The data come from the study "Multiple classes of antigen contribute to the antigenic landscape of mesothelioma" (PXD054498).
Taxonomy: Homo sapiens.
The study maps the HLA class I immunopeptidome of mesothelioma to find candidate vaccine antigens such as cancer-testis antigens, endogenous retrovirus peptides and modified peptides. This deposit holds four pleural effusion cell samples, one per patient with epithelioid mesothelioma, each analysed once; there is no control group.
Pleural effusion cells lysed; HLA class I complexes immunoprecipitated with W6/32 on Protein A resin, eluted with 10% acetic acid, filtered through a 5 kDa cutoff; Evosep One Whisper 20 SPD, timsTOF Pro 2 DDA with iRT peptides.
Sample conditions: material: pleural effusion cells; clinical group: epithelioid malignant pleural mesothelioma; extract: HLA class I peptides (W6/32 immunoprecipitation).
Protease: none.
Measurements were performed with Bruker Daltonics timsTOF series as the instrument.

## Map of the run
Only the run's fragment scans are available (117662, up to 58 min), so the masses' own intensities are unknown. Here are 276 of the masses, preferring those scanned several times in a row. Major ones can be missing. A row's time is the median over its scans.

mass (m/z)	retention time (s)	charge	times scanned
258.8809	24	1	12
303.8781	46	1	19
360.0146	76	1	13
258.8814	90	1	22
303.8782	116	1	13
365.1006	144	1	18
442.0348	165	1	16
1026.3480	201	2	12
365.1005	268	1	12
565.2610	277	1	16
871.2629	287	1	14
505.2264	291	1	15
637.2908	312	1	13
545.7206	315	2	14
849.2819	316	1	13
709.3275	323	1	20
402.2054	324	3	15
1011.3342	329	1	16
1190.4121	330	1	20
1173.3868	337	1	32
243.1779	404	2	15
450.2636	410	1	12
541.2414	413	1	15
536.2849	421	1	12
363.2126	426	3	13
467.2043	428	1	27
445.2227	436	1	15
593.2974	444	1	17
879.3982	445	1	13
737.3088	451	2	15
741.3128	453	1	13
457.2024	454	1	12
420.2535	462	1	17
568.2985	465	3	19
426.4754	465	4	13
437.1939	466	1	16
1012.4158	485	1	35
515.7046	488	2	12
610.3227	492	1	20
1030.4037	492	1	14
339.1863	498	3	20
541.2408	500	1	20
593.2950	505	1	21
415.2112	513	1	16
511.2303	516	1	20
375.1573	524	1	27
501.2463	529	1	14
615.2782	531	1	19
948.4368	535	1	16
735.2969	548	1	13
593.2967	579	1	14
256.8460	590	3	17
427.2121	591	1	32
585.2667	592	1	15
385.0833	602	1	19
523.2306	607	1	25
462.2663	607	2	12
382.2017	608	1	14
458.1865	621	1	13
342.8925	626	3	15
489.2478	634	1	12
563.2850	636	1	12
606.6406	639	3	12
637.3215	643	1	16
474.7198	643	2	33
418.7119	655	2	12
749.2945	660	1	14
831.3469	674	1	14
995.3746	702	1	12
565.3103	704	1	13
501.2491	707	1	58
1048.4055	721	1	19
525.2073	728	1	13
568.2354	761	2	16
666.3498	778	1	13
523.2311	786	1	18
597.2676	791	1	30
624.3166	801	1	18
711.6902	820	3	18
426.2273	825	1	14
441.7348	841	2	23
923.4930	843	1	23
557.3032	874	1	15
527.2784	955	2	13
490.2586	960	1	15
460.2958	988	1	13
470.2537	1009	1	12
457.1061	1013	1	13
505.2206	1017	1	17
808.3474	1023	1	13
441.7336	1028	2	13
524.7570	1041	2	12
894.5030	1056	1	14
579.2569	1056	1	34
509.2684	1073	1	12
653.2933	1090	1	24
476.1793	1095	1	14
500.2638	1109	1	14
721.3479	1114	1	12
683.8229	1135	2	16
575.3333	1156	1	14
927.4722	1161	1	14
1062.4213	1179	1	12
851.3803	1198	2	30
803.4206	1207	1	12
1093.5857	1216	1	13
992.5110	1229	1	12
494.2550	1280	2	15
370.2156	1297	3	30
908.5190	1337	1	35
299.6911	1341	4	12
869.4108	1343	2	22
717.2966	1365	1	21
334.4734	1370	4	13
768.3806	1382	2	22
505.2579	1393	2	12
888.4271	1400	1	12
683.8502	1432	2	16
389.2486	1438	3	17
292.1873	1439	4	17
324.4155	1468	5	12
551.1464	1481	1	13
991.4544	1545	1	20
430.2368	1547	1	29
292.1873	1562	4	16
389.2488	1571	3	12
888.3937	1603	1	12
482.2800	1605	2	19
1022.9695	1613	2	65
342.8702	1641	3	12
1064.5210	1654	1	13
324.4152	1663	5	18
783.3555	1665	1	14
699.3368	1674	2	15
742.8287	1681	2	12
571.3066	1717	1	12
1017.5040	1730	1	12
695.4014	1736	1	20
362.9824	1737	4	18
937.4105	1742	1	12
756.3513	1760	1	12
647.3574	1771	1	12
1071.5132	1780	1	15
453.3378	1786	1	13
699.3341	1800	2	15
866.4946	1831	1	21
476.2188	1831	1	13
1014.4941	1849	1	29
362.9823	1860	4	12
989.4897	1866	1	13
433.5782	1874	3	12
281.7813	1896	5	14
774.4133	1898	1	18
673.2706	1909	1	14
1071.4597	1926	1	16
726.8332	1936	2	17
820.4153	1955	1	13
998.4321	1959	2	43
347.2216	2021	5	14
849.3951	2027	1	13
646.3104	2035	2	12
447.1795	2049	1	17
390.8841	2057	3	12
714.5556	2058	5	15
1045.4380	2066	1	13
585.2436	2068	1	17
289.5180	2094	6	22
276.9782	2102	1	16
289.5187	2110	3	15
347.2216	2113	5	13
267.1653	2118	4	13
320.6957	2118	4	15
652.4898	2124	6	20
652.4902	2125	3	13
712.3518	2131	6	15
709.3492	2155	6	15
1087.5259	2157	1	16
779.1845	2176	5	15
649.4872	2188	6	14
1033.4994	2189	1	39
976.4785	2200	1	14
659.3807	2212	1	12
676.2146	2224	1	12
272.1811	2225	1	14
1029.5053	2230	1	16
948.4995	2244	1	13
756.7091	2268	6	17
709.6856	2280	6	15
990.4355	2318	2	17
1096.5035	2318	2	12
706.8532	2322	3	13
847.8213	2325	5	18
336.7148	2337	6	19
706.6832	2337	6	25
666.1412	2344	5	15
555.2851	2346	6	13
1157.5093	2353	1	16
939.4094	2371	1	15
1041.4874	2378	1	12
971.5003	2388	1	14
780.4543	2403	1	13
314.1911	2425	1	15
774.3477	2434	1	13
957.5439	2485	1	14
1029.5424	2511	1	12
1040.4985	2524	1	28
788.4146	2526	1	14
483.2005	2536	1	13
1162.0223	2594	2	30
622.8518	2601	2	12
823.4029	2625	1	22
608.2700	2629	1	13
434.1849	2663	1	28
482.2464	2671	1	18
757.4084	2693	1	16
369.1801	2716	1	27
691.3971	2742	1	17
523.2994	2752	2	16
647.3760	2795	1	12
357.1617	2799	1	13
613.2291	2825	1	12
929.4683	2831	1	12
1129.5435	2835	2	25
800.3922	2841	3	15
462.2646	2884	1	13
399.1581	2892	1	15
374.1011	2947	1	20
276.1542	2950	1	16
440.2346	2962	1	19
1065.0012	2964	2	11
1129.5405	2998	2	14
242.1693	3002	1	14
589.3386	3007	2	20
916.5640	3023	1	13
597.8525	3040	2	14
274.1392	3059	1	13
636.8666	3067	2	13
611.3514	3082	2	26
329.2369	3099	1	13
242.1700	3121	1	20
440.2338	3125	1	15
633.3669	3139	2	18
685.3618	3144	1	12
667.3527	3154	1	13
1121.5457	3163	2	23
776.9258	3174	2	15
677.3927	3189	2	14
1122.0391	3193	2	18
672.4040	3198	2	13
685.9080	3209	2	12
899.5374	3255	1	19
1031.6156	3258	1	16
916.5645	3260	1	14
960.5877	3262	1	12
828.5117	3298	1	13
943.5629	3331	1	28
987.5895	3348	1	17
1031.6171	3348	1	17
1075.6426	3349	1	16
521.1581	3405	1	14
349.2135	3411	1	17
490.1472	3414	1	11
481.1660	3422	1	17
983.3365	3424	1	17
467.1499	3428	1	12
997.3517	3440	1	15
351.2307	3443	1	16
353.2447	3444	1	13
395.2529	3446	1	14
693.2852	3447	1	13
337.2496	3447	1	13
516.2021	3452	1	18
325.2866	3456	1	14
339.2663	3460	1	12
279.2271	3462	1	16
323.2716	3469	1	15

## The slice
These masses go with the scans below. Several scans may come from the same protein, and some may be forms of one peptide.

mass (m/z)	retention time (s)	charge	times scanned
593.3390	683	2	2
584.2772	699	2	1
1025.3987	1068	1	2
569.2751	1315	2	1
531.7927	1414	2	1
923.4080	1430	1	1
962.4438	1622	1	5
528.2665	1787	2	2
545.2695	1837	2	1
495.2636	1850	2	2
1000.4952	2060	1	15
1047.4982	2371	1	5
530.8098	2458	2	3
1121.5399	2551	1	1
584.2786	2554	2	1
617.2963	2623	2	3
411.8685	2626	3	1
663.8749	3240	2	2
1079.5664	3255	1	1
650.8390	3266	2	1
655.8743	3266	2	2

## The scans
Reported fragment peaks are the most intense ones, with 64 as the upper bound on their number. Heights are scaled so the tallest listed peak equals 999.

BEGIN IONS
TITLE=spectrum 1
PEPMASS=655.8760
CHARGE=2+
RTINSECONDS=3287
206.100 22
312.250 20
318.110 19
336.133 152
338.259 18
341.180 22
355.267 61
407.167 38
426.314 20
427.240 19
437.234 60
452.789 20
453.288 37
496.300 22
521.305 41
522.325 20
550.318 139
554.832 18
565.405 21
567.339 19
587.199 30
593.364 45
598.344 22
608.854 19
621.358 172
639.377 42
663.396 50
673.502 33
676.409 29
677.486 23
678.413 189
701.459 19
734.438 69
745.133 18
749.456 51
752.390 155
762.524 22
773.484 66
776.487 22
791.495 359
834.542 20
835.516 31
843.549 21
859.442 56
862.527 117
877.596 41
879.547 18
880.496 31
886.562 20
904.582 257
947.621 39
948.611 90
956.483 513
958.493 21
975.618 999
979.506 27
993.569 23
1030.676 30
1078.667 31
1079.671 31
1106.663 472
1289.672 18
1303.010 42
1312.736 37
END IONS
Best hit: KLLPPELLAMW
Estimated probability: 0.99
Peak identities:
  336.133 y2
  407.167 y3
  859.442 y7
  956.483 y8
  355.267 b3
  678.413 b6
  791.495 b7
  904.582 b8
  452.789 b8(2+)
  975.618 b9
  1106.663 b10
  773.484 b7-18
  886.562 b8-18
  947.621 a9
  1078.667 a10
  437.234 int(LPPE)
  550.318 int(PPELL)
  621.358 int(PPELLA)
  1079.671 a10 13C

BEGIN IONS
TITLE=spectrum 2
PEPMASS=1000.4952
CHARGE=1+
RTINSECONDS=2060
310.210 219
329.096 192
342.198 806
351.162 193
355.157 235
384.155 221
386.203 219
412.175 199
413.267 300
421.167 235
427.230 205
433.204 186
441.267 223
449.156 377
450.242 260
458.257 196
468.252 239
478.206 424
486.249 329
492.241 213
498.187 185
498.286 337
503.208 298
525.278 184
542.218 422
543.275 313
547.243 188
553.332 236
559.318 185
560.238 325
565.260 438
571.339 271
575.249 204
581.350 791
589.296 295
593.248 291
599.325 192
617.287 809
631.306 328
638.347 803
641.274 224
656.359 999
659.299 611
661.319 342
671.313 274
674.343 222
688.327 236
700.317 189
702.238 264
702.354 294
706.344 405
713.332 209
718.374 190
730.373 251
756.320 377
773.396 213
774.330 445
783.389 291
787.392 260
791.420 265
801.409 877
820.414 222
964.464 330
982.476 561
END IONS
Best hit: LIDVGTGYY
Estimated probability: 0.99
Peak identities:
  503.208 y4
  560.238 y5
  659.299 y6
  774.330 y7
  342.198 b3
  441.267 b4
  498.286 b5
  599.325 b6
  656.359 b7
  384.155 y3-18
  542.218 y5-18
  641.274 y6-18
  756.320 y7-18
  638.347 b7-18
  801.409 b8-18
  413.267 a4
  571.339 a6
  982.476 p-18

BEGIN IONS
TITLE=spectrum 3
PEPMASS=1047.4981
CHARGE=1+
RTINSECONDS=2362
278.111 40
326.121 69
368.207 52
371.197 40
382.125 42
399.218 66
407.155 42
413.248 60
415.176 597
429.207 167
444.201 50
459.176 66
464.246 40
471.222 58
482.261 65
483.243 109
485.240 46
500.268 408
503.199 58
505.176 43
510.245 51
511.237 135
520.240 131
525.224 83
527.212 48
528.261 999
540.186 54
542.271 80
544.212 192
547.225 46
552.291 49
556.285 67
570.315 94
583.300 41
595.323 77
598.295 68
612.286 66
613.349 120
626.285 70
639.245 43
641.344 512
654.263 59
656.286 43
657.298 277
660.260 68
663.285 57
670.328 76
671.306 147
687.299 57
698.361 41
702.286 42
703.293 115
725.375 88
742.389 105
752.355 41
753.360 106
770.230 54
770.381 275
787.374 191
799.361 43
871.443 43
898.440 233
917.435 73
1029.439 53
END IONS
Best hit: AEVDIIEQM
Estimated probability: 0.99
Peak identities:
  278.111 y2
  407.155 y3
  520.240 y4
  415.176 b4
  528.261 b5
  641.344 b6
  770.381 b7
  898.440 b8
  510.245 b5-18
  500.268 a5
  613.349 a6
  742.389 a7

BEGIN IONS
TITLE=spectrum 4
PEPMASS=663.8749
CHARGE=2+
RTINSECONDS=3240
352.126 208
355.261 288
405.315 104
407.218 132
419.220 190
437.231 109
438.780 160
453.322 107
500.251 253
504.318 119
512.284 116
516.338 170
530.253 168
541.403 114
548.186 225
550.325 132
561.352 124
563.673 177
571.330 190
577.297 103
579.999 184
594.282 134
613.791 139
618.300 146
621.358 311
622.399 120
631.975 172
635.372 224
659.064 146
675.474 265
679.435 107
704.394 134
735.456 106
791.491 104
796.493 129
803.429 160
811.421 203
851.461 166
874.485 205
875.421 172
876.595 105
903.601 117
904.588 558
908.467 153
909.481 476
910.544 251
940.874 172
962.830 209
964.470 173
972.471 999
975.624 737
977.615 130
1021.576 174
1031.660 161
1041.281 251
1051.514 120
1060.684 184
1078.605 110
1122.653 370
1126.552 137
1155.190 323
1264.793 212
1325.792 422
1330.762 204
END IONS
Relative to scan 1, this peptide measures about 16.00 Da heavier. Recurring here: scan 1's b3, b7, b8 and b9. Shifted by that mass: that scan's b10 to 1122.653, y2 to 352.126, y7 to 875.421, y8 to 972.471.
Best hit: KLLPPELLAM[Oxidation]W
Estimated probability: 0.99
Peak identities:
  352.126 y2
  875.421 y7
  972.471 y8
  355.261 b3
  791.491 b7
  904.588 b8
  975.624 b9
  1122.653 b10
  811.421 y7-64
  908.467 y8-64
  437.231 int(LPPE)
  621.358 int(PPELLA)

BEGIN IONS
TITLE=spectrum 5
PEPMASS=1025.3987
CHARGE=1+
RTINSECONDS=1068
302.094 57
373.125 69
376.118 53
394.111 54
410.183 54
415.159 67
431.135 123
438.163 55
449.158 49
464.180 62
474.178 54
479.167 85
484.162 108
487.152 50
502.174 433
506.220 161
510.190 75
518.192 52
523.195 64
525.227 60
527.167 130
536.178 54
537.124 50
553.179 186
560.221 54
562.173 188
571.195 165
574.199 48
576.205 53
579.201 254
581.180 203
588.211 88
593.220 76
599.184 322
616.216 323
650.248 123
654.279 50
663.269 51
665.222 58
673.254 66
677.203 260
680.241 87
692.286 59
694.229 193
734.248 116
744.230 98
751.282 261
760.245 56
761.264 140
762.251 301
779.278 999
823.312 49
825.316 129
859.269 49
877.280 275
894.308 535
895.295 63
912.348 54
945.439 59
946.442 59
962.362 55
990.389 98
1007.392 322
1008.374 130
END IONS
Best hit: AEDGENYDI
Estimated probability: 0.99
Peak identities:
  410.183 y3
  825.316 y7
  373.125 b4
  502.174 b5
  616.216 b6
  779.278 b7
  894.308 b8
  506.220 y4-18
  692.286 y6-18
  484.162 b5-18
  599.184 b6-17
  761.264 b7-18
  762.251 b7-17
  877.280 b8-17
  474.178 a5
  751.282 a7
  1007.392 p-18
  1008.374 p-17
  302.094 int(EDG)
  431.135 int(EDGE)
  464.180 int(GENY)

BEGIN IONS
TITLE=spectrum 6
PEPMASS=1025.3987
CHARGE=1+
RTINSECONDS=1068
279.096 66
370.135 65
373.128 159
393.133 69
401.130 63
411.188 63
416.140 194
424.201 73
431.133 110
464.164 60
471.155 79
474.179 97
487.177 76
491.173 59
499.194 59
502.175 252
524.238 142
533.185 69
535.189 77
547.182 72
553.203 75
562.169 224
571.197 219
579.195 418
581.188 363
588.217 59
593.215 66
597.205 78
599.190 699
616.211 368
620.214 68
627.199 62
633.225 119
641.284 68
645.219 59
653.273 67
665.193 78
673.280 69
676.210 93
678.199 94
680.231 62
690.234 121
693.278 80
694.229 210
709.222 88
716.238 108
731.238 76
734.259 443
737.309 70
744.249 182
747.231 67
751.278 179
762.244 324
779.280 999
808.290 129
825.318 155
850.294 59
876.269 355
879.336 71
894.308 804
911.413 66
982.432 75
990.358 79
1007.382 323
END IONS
The same precursor as scan 5 and at about the same time. Shared peaks include that scan's b4, b5, b6, b7, b8 and y7.
Best hit: AEDGENYDI
Estimated probability: 0.99
Peak identities:
  524.238 y4
  653.273 y5
  825.318 y7
  373.128 b4
  502.175 b5
  616.211 b6
  779.280 b7
  894.308 b8
  693.278 y6-17
  808.290 y7-17
  599.190 b6-17
  762.244 b7-17
  474.179 a5
  588.217 a6
  751.278 a7
  1007.382 p-18
  279.096 int(YD)
  393.133 int(NYD)
  416.140 int(DGEN)
  431.133 int(EDGE)

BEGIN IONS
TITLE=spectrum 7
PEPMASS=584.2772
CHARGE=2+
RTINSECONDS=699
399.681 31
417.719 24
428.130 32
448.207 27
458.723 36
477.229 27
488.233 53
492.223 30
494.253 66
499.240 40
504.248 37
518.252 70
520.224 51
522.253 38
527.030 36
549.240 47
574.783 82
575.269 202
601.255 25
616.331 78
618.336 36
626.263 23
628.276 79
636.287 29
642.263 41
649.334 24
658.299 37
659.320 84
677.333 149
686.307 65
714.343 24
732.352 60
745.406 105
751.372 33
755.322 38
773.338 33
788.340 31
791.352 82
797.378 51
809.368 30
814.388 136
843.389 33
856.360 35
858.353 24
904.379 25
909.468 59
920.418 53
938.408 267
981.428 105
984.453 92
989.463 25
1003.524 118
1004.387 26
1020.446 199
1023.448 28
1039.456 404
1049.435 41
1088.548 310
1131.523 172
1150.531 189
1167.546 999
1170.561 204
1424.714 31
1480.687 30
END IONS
Best hit: KTFYHHTSF
Estimated probability: 0.99
Peak identities:
  628.276 y5
  791.352 y6
  938.408 y7
  1039.456 y8
  520.224 y8(2+)
  677.333 b5
  814.388 b6
  773.338 y6-18
  659.320 b5-18
  797.378 b6-17
  984.453 b8-18
  649.334 a5
  575.269 p-18(2+)
  1167.546 p
  549.240 int(TFYH)

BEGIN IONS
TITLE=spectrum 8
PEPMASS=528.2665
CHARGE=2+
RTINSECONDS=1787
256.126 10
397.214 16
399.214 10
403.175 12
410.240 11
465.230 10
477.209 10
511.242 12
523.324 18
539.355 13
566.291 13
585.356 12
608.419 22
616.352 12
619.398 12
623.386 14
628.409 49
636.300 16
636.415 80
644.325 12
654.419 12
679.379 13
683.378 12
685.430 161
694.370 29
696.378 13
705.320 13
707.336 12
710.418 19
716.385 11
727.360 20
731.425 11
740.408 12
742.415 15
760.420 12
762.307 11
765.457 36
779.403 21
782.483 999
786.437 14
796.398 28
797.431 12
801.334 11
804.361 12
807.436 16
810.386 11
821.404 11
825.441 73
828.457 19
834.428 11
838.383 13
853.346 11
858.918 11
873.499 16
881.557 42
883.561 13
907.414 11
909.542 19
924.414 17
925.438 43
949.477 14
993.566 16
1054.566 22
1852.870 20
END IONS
Best hit: TEDSILHQL
Estimated probability: 0.90
Peak identities:
  397.214 y3
  623.386 y5
  710.418 y6
  825.441 y7
  796.398 b7
  924.414 b8
  807.436 y7-18
  907.414 b8-17

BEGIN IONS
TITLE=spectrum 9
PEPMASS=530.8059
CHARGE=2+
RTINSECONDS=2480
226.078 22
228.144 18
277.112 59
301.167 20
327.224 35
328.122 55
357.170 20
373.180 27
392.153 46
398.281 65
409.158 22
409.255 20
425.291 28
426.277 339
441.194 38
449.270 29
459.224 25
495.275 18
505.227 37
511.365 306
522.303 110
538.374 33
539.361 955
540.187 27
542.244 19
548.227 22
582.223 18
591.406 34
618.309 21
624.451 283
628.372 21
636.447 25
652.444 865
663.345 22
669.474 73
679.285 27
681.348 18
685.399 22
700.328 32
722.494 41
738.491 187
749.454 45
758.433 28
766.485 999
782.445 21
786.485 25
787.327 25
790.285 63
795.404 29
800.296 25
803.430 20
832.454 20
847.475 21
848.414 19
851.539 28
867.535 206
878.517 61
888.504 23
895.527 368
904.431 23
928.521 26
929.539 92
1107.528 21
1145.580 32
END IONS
Best hit: RVAVILNEF
Estimated probability: 0.99
Peak identities:
  426.277 b4
  539.361 b5
  652.444 b6
  766.485 b7
  895.527 b8
  277.112 y2-18
  505.227 y4-17
  618.309 y5-17
  409.255 b4-17
  749.454 b7-17
  398.281 a4
  511.365 a5
  624.451 a6
  738.491 a7
  867.535 a8
  357.170 int(LNE)

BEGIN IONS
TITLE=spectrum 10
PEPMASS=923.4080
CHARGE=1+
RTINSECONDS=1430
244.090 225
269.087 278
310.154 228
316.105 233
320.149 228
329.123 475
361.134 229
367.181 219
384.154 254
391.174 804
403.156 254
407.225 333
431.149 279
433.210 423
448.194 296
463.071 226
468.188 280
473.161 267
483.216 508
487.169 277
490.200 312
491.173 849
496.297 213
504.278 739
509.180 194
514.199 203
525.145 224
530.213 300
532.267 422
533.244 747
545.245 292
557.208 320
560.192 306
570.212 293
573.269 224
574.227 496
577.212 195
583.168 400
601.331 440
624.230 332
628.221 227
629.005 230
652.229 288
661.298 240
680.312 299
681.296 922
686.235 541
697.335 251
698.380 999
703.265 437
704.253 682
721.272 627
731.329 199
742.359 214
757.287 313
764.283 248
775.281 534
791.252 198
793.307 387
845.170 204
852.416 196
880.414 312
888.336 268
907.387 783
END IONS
Best hit: NEFGEGSAL
Estimated probability: 0.99
Peak identities:
  533.244 y6
  680.312 y7
  244.090 b2
  391.174 b3
  448.194 b4
  577.212 b5
  721.272 b7
  431.149 b4-17
  560.192 b5-17
  703.265 b7-18
  704.253 b7-17
  775.281 b8-17

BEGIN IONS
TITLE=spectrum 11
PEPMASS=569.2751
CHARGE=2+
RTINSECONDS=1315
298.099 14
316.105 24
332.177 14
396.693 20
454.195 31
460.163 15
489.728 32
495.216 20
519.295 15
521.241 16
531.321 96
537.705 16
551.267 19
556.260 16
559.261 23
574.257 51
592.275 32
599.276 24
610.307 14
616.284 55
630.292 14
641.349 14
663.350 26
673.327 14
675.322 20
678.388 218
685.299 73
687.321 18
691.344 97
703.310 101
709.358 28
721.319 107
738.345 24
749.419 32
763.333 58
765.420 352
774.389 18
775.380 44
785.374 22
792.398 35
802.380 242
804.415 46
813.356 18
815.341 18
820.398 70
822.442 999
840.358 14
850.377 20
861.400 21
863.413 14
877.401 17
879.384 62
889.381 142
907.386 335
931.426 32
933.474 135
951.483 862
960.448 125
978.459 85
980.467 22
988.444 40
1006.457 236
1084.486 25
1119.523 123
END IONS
Best hit: GEEGSFRGSVL
Estimated probability: 0.99
Peak identities:
  531.321 y5
  678.388 y6
  765.420 y7
  822.442 y8
  951.483 y9
  460.163 b5
  763.333 b7
  907.386 b9
  454.195 b9(2+)
  1006.457 b10
  933.474 y9-18
  298.099 b3-18
  889.381 b9-18
  988.444 b10-18
  495.216 b10-17(2+)
  879.384 a9
  978.459 a10

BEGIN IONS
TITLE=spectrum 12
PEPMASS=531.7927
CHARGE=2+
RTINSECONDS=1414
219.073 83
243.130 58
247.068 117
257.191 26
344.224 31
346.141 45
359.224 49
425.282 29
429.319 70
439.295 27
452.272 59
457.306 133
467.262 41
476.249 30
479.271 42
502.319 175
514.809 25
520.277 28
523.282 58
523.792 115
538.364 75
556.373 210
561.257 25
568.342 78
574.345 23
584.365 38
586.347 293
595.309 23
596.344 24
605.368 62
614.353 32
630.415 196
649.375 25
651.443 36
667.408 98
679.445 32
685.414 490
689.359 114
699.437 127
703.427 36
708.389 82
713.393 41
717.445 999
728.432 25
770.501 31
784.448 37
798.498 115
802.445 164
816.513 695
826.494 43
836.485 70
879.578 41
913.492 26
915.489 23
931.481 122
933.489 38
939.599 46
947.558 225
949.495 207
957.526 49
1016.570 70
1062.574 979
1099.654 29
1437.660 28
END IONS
Best hit: DMVSKKLEL
Estimated probability: 0.99
Peak identities:
  502.319 y4
  630.415 y5
  717.445 y6
  359.224 y6(2+)
  816.513 y7
  947.558 y8
  247.068 b2
  346.141 b3
  561.257 b5
  689.359 b6
  802.445 b7
  931.481 b8
  243.130 y2-18
  699.437 y6-18
  798.498 y7-18
  219.073 a2
  523.282 p-17(2+)
  1062.574 p
  257.191 int(KK)
  344.224 int(SKK)
  457.306 int(SKKL)

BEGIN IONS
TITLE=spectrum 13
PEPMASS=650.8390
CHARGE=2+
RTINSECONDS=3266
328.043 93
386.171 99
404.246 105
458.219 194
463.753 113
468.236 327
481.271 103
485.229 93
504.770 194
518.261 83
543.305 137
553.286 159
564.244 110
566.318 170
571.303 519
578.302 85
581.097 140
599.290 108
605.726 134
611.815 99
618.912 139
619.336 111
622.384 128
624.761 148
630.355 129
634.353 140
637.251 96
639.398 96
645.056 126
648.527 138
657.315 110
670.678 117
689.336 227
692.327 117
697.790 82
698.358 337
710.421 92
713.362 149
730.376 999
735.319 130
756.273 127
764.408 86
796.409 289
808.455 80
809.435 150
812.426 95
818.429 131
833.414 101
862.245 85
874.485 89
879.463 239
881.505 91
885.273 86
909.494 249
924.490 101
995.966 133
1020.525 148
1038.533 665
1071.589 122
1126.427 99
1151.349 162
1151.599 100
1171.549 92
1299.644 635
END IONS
Best hit: TELNLPQLEML
Estimated probability: 0.99
Peak identities:
  730.376 y6
  458.219 b4
  571.303 b5
  796.409 b7
  909.494 b8
  1038.533 b9
  553.286 b5-18
  1020.525 b9-18
  543.305 a5
  881.505 a8
  468.236 int(PQLE)

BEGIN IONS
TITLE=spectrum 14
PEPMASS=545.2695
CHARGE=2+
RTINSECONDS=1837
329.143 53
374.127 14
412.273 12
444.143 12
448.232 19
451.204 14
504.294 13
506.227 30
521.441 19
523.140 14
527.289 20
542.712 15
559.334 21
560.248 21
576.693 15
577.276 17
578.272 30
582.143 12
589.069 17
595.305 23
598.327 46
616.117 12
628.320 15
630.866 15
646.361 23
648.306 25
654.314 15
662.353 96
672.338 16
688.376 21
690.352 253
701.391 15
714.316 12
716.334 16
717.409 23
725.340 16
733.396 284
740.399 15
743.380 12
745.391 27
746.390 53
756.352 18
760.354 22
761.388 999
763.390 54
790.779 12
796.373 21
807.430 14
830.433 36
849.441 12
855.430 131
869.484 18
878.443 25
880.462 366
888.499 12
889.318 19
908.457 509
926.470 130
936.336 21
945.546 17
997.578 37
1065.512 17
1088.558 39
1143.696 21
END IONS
Best hit: YADRALAFY
Estimated probability: 0.99
Peak identities:
  329.143 y2
  740.399 y6
  855.430 y7
  926.470 y8
  506.227 b4
  577.276 b5
  690.352 b6
  761.388 b7
  908.457 b8
  560.248 b5-17
  672.338 b6-18
  743.380 b7-18
  662.353 a6
  733.396 a7
  880.462 a8

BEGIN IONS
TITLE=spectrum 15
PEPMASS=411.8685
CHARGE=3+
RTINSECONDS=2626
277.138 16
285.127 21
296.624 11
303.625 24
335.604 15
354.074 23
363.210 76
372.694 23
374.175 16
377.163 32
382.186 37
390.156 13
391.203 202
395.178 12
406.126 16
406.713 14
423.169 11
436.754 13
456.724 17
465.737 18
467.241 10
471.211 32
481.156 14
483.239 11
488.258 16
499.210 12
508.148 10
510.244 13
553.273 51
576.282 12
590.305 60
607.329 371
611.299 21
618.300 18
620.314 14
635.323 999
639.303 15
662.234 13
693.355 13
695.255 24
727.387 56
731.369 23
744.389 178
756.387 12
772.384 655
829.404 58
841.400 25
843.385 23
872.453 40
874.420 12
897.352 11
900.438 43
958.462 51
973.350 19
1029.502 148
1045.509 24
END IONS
Best hit: RAYPFHWAW
Estimated probability: 0.99
Peak identities:
  843.385 y6
  391.203 b3
  488.258 b4
  635.323 b5
  772.384 b6
  958.462 b7
  1029.502 b8
  374.175 b3-17
  618.300 b5-17
  363.210 a3
  607.329 a5
  744.389 a6
  382.186 int(PFH)
  395.178 int(HWA)
  471.211 int(FHW)
  639.303 int(PFHWA)

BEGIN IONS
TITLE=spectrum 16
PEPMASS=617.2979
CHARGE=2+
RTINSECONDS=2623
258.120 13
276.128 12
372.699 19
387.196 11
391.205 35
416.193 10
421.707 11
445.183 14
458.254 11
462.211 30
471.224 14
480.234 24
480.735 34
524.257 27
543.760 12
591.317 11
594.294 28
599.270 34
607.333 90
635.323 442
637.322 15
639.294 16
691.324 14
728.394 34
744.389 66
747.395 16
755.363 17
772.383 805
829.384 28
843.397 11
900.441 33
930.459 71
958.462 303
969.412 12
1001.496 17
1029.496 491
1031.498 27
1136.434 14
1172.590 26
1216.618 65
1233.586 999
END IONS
The same neutral mass as scan 15, at another charge and at about the same time. Recurring here: that scan's b3, b5, b6, b7, b8 and y6.
Best hit: RAYPFHWAW
Estimated probability: 0.99
Peak identities:
  276.128 y2
  462.211 y3
  599.270 y4
  843.397 y6
  391.205 b3
  635.323 b5
  772.383 b6
  958.462 b7
  1029.496 b8
  258.120 y2-18
  471.224 b4-17
  755.363 b6-17
  607.333 a5
  744.389 a6
  930.459 a7
  1001.496 a8
  1233.586 p
  639.294 int(PFHWA)

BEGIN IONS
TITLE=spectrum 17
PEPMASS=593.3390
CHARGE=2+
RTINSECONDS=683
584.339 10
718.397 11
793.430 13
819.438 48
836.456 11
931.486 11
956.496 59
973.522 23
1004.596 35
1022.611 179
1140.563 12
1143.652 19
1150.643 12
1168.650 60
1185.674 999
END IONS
Best hit: VLHTLRQRY
Estimated probability: 0.90
Peak identities:
  836.456 y6
  973.522 y7
  1004.596 b8
  718.397 y5-17
  819.438 y6-17
  956.496 y7-17
  584.339 p-18(2+)
  1185.674 p

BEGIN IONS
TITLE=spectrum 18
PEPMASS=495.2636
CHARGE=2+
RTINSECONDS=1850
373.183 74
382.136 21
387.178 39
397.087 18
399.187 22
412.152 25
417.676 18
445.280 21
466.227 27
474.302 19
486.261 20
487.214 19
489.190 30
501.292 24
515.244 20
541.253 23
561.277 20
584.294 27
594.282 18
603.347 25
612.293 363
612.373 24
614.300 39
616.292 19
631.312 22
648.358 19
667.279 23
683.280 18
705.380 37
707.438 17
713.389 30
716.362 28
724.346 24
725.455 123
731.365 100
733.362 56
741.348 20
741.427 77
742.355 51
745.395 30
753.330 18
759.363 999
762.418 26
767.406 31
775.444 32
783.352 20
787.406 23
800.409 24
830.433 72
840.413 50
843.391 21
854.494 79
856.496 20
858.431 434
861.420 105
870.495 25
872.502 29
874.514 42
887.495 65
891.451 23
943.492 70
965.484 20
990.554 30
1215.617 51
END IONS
Best hit: KEEPGAFVI
Estimated probability: 0.99
Peak identities:
  603.347 y6
  861.420 y8
  387.178 b3
  541.253 b5
  612.293 b6
  759.363 b7
  858.431 b8
  466.227 b4-18
  594.282 b6-18
  741.348 b7-18
  840.413 b8-18
  584.294 a6
  731.365 a7
  830.433 a8
  486.261 p-18(2+)
  373.183 int(PGAF)

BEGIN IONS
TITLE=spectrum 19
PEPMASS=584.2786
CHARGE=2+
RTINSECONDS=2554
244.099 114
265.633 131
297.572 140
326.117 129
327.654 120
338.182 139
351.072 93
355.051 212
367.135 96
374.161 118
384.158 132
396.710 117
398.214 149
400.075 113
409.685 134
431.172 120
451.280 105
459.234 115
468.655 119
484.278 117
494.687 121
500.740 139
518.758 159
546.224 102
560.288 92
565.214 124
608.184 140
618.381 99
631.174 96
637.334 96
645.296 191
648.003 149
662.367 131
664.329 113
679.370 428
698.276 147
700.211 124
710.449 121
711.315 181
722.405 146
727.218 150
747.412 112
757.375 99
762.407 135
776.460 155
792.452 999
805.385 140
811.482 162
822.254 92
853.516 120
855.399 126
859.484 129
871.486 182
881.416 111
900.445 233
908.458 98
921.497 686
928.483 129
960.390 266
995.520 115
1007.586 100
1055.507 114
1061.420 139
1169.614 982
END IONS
Best hit: DMELEVLRY
Estimated probability: 0.90
Peak identities:
  338.182 y2
  679.370 y5
  792.452 y6
  921.497 y7

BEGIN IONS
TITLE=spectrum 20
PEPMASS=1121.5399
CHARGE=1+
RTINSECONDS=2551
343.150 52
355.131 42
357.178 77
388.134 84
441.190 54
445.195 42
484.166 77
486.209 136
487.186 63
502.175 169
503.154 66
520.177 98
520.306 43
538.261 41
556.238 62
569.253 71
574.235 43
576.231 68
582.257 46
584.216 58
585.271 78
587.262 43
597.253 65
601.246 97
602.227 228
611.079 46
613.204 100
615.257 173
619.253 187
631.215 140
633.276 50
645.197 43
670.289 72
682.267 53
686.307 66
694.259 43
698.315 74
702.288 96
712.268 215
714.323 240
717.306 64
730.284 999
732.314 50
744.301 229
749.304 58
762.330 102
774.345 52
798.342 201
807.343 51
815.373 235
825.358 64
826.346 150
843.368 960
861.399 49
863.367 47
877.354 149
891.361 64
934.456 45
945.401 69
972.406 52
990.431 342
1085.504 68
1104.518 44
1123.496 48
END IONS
Best hit: VEEEDQIFL
Estimated probability: 0.90
Peak identities:
  520.306 y4
  602.227 b5
  730.284 b6
  843.368 b7
  990.431 b8
  584.216 b5-18
  712.268 b6-18
  825.358 b7-18
  826.346 b7-17
  972.406 b8-18
  574.235 a5
  702.288 a6
  815.373 a7
  1104.518 p-17
  357.178 int(DQI)
  388.134 int(EEE)
  486.209 int(EDQI)
  502.175 int(EEDQ)
  503.154 int(EEED)

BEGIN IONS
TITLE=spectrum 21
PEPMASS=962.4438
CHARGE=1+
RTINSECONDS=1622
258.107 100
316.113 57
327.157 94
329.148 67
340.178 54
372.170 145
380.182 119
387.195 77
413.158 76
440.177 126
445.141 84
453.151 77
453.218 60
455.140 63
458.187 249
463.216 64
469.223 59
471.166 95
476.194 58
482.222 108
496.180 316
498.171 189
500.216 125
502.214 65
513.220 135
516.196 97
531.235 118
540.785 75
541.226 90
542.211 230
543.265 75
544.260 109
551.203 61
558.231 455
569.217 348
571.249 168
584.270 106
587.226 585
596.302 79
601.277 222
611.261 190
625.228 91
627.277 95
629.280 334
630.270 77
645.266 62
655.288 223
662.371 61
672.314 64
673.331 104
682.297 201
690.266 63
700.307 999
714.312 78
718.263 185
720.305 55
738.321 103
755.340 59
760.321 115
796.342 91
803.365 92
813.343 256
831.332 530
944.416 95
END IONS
Best hit: IEEGEAAML
Estimated probability: 0.95
Peak identities:
  720.305 y7
  372.170 b3
  558.231 b5
  629.280 b6
  700.307 b7
  831.332 b8
  387.195 y4-18
  611.261 b6-18
  682.297 b7-18
  813.343 b8-18
  601.277 a6
  672.314 a7
  944.416 p-18
  258.107 int(GEA)
  316.113 int(EEG)

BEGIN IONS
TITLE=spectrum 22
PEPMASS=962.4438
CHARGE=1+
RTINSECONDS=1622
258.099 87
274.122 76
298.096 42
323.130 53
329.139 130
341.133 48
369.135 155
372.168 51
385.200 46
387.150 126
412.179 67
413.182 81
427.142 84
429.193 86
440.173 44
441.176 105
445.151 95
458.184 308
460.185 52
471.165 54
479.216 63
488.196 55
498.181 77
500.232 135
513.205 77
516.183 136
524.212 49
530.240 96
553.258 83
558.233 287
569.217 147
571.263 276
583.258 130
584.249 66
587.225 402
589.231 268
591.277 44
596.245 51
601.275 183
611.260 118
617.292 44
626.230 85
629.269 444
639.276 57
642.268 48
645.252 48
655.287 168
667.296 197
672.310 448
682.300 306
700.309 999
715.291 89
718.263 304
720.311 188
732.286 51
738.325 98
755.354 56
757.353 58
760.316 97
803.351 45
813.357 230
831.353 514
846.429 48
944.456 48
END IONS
Same precursor as scan 21 and at about the same time. The peaks in common include that scan's b3, b5, b6, b7 and y7.
Best hit: IEEGEAAML
Estimated probability: 0.99
Peak identities:
  591.277 y6
  720.311 y7
  372.168 b3
  429.193 b4
  558.233 b5
  629.269 b6
  700.309 b7
  831.353 b8
  611.260 b6-18
  682.300 b7-18
  813.357 b8-18
  530.240 a5
  601.275 a6
  672.310 a7
  803.351 a8
  274.122 int(AAM)
  329.139 int(GEAA)
  387.150 int(EGEA)
  445.151 int(EEGE)

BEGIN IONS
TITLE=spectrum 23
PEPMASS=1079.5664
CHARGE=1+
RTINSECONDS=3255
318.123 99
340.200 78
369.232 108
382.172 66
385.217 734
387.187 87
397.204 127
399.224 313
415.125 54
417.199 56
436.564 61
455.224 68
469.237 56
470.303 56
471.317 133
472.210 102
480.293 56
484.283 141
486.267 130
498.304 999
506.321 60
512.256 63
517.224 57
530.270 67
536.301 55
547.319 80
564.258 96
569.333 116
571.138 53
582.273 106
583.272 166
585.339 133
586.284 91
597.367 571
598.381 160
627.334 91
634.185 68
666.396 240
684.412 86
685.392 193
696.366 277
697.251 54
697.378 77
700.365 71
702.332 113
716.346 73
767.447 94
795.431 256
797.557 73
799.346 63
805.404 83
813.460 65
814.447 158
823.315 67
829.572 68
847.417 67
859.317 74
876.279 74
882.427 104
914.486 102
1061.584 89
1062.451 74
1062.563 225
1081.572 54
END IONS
Best hit: VVWLVSETF
Estimated probability: 0.99
Peak identities:
  582.273 y5
  385.217 b3
  498.304 b4
  597.367 b5
  684.412 b6
  813.460 b7
  914.486 b8
  564.258 y5-18
  480.293 b4-18
  666.396 b6-18
  795.431 b7-18
  470.303 a4
  1061.584 p-18
  1062.563 p-17
  318.123 int(SET)
  417.199 int(VSET)
  486.267 int(WLVS)

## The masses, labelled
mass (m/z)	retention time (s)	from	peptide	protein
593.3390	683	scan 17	VLHTLRQRY	MYO18A
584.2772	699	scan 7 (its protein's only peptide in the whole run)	KTFYHHTSF	ZNF823 (rests on one peptide)
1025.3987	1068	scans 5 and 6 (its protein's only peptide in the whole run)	AEDGENYDI	TBCA (rests on one peptide)
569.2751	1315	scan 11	GEEGSFRGSVL	MYO18A
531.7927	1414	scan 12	DMVSKKLEL	NCF2
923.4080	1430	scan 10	NEFGEGSAL	ZNG1A (or a close relative)
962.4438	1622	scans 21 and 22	IEEGEAAML	TRIM47
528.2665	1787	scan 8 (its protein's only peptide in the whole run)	TEDSILHQL	APPL1 (rests on one peptide)
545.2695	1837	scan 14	YADRALAFY	TRIM47
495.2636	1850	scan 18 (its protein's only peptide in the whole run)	KEEPGAFVI	TNS4 (rests on one peptide)
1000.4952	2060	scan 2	LIDVGTGYY	PFDN5
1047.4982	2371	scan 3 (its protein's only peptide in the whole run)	AEVDIIEQM	EAF1 (rests on one peptide)
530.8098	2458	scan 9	RVAVILNEF	ZNG1A (or a close relative)
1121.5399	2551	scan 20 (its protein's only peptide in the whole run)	VEEEDQIFL	POM121 (or a close relative) (rests on one peptide)
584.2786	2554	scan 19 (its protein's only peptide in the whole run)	DMELEVLRY	PEPD (rests on one peptide)
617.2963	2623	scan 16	RAYPFHWAW	PI4K2B
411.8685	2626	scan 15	RAYPFHWAW	PI4K2B
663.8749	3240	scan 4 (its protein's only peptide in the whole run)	KLLPPELLAM[Oxidation]W	B3GNT7 (rests on one peptide)
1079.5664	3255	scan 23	VVWLVSETF	PI4K2B
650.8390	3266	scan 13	TELNLPQLEML	PFDN5
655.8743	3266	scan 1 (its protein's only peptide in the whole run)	KLLPPELLAMW	B3GNT7 (rests on one peptide)

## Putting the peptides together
- Scans 2 and 13: 2 peptides of Prefoldin subunit 5 (PFDN5, Q99471). These scans cover residues 8-18 and 83-91 of its 154 residues.
- Scans 9 and 10: 2 peptides of Zinc-regulated GTPase metalloprotein activator 1A (ZNG1A, Q9BRT8). These scans cover residues 70-84 of its 395 residues. Each could also come from a close relative.
- Scans 11 and 17: 2 peptides of Unconventional myosin-XVIIIa (MYO18A, Q92614). These scans cover residues 108-118 and 421-429 of its 2054 residues.
- Scans 14, 21 and 22: 2 peptides of E3 ubiquitin-protein ligase TRIM47 (TRIM47, Q96LD4). These scans cover residues 289-297 and 554-562 of its 638 residues.
- Scans 15, 16 and 23: 2 peptides of Phosphatidylinositol 4-kinase type 2-beta (PI4K2B, Q8TCG2). These scans cover residues 209-217 and 358-366 of its 481 residues.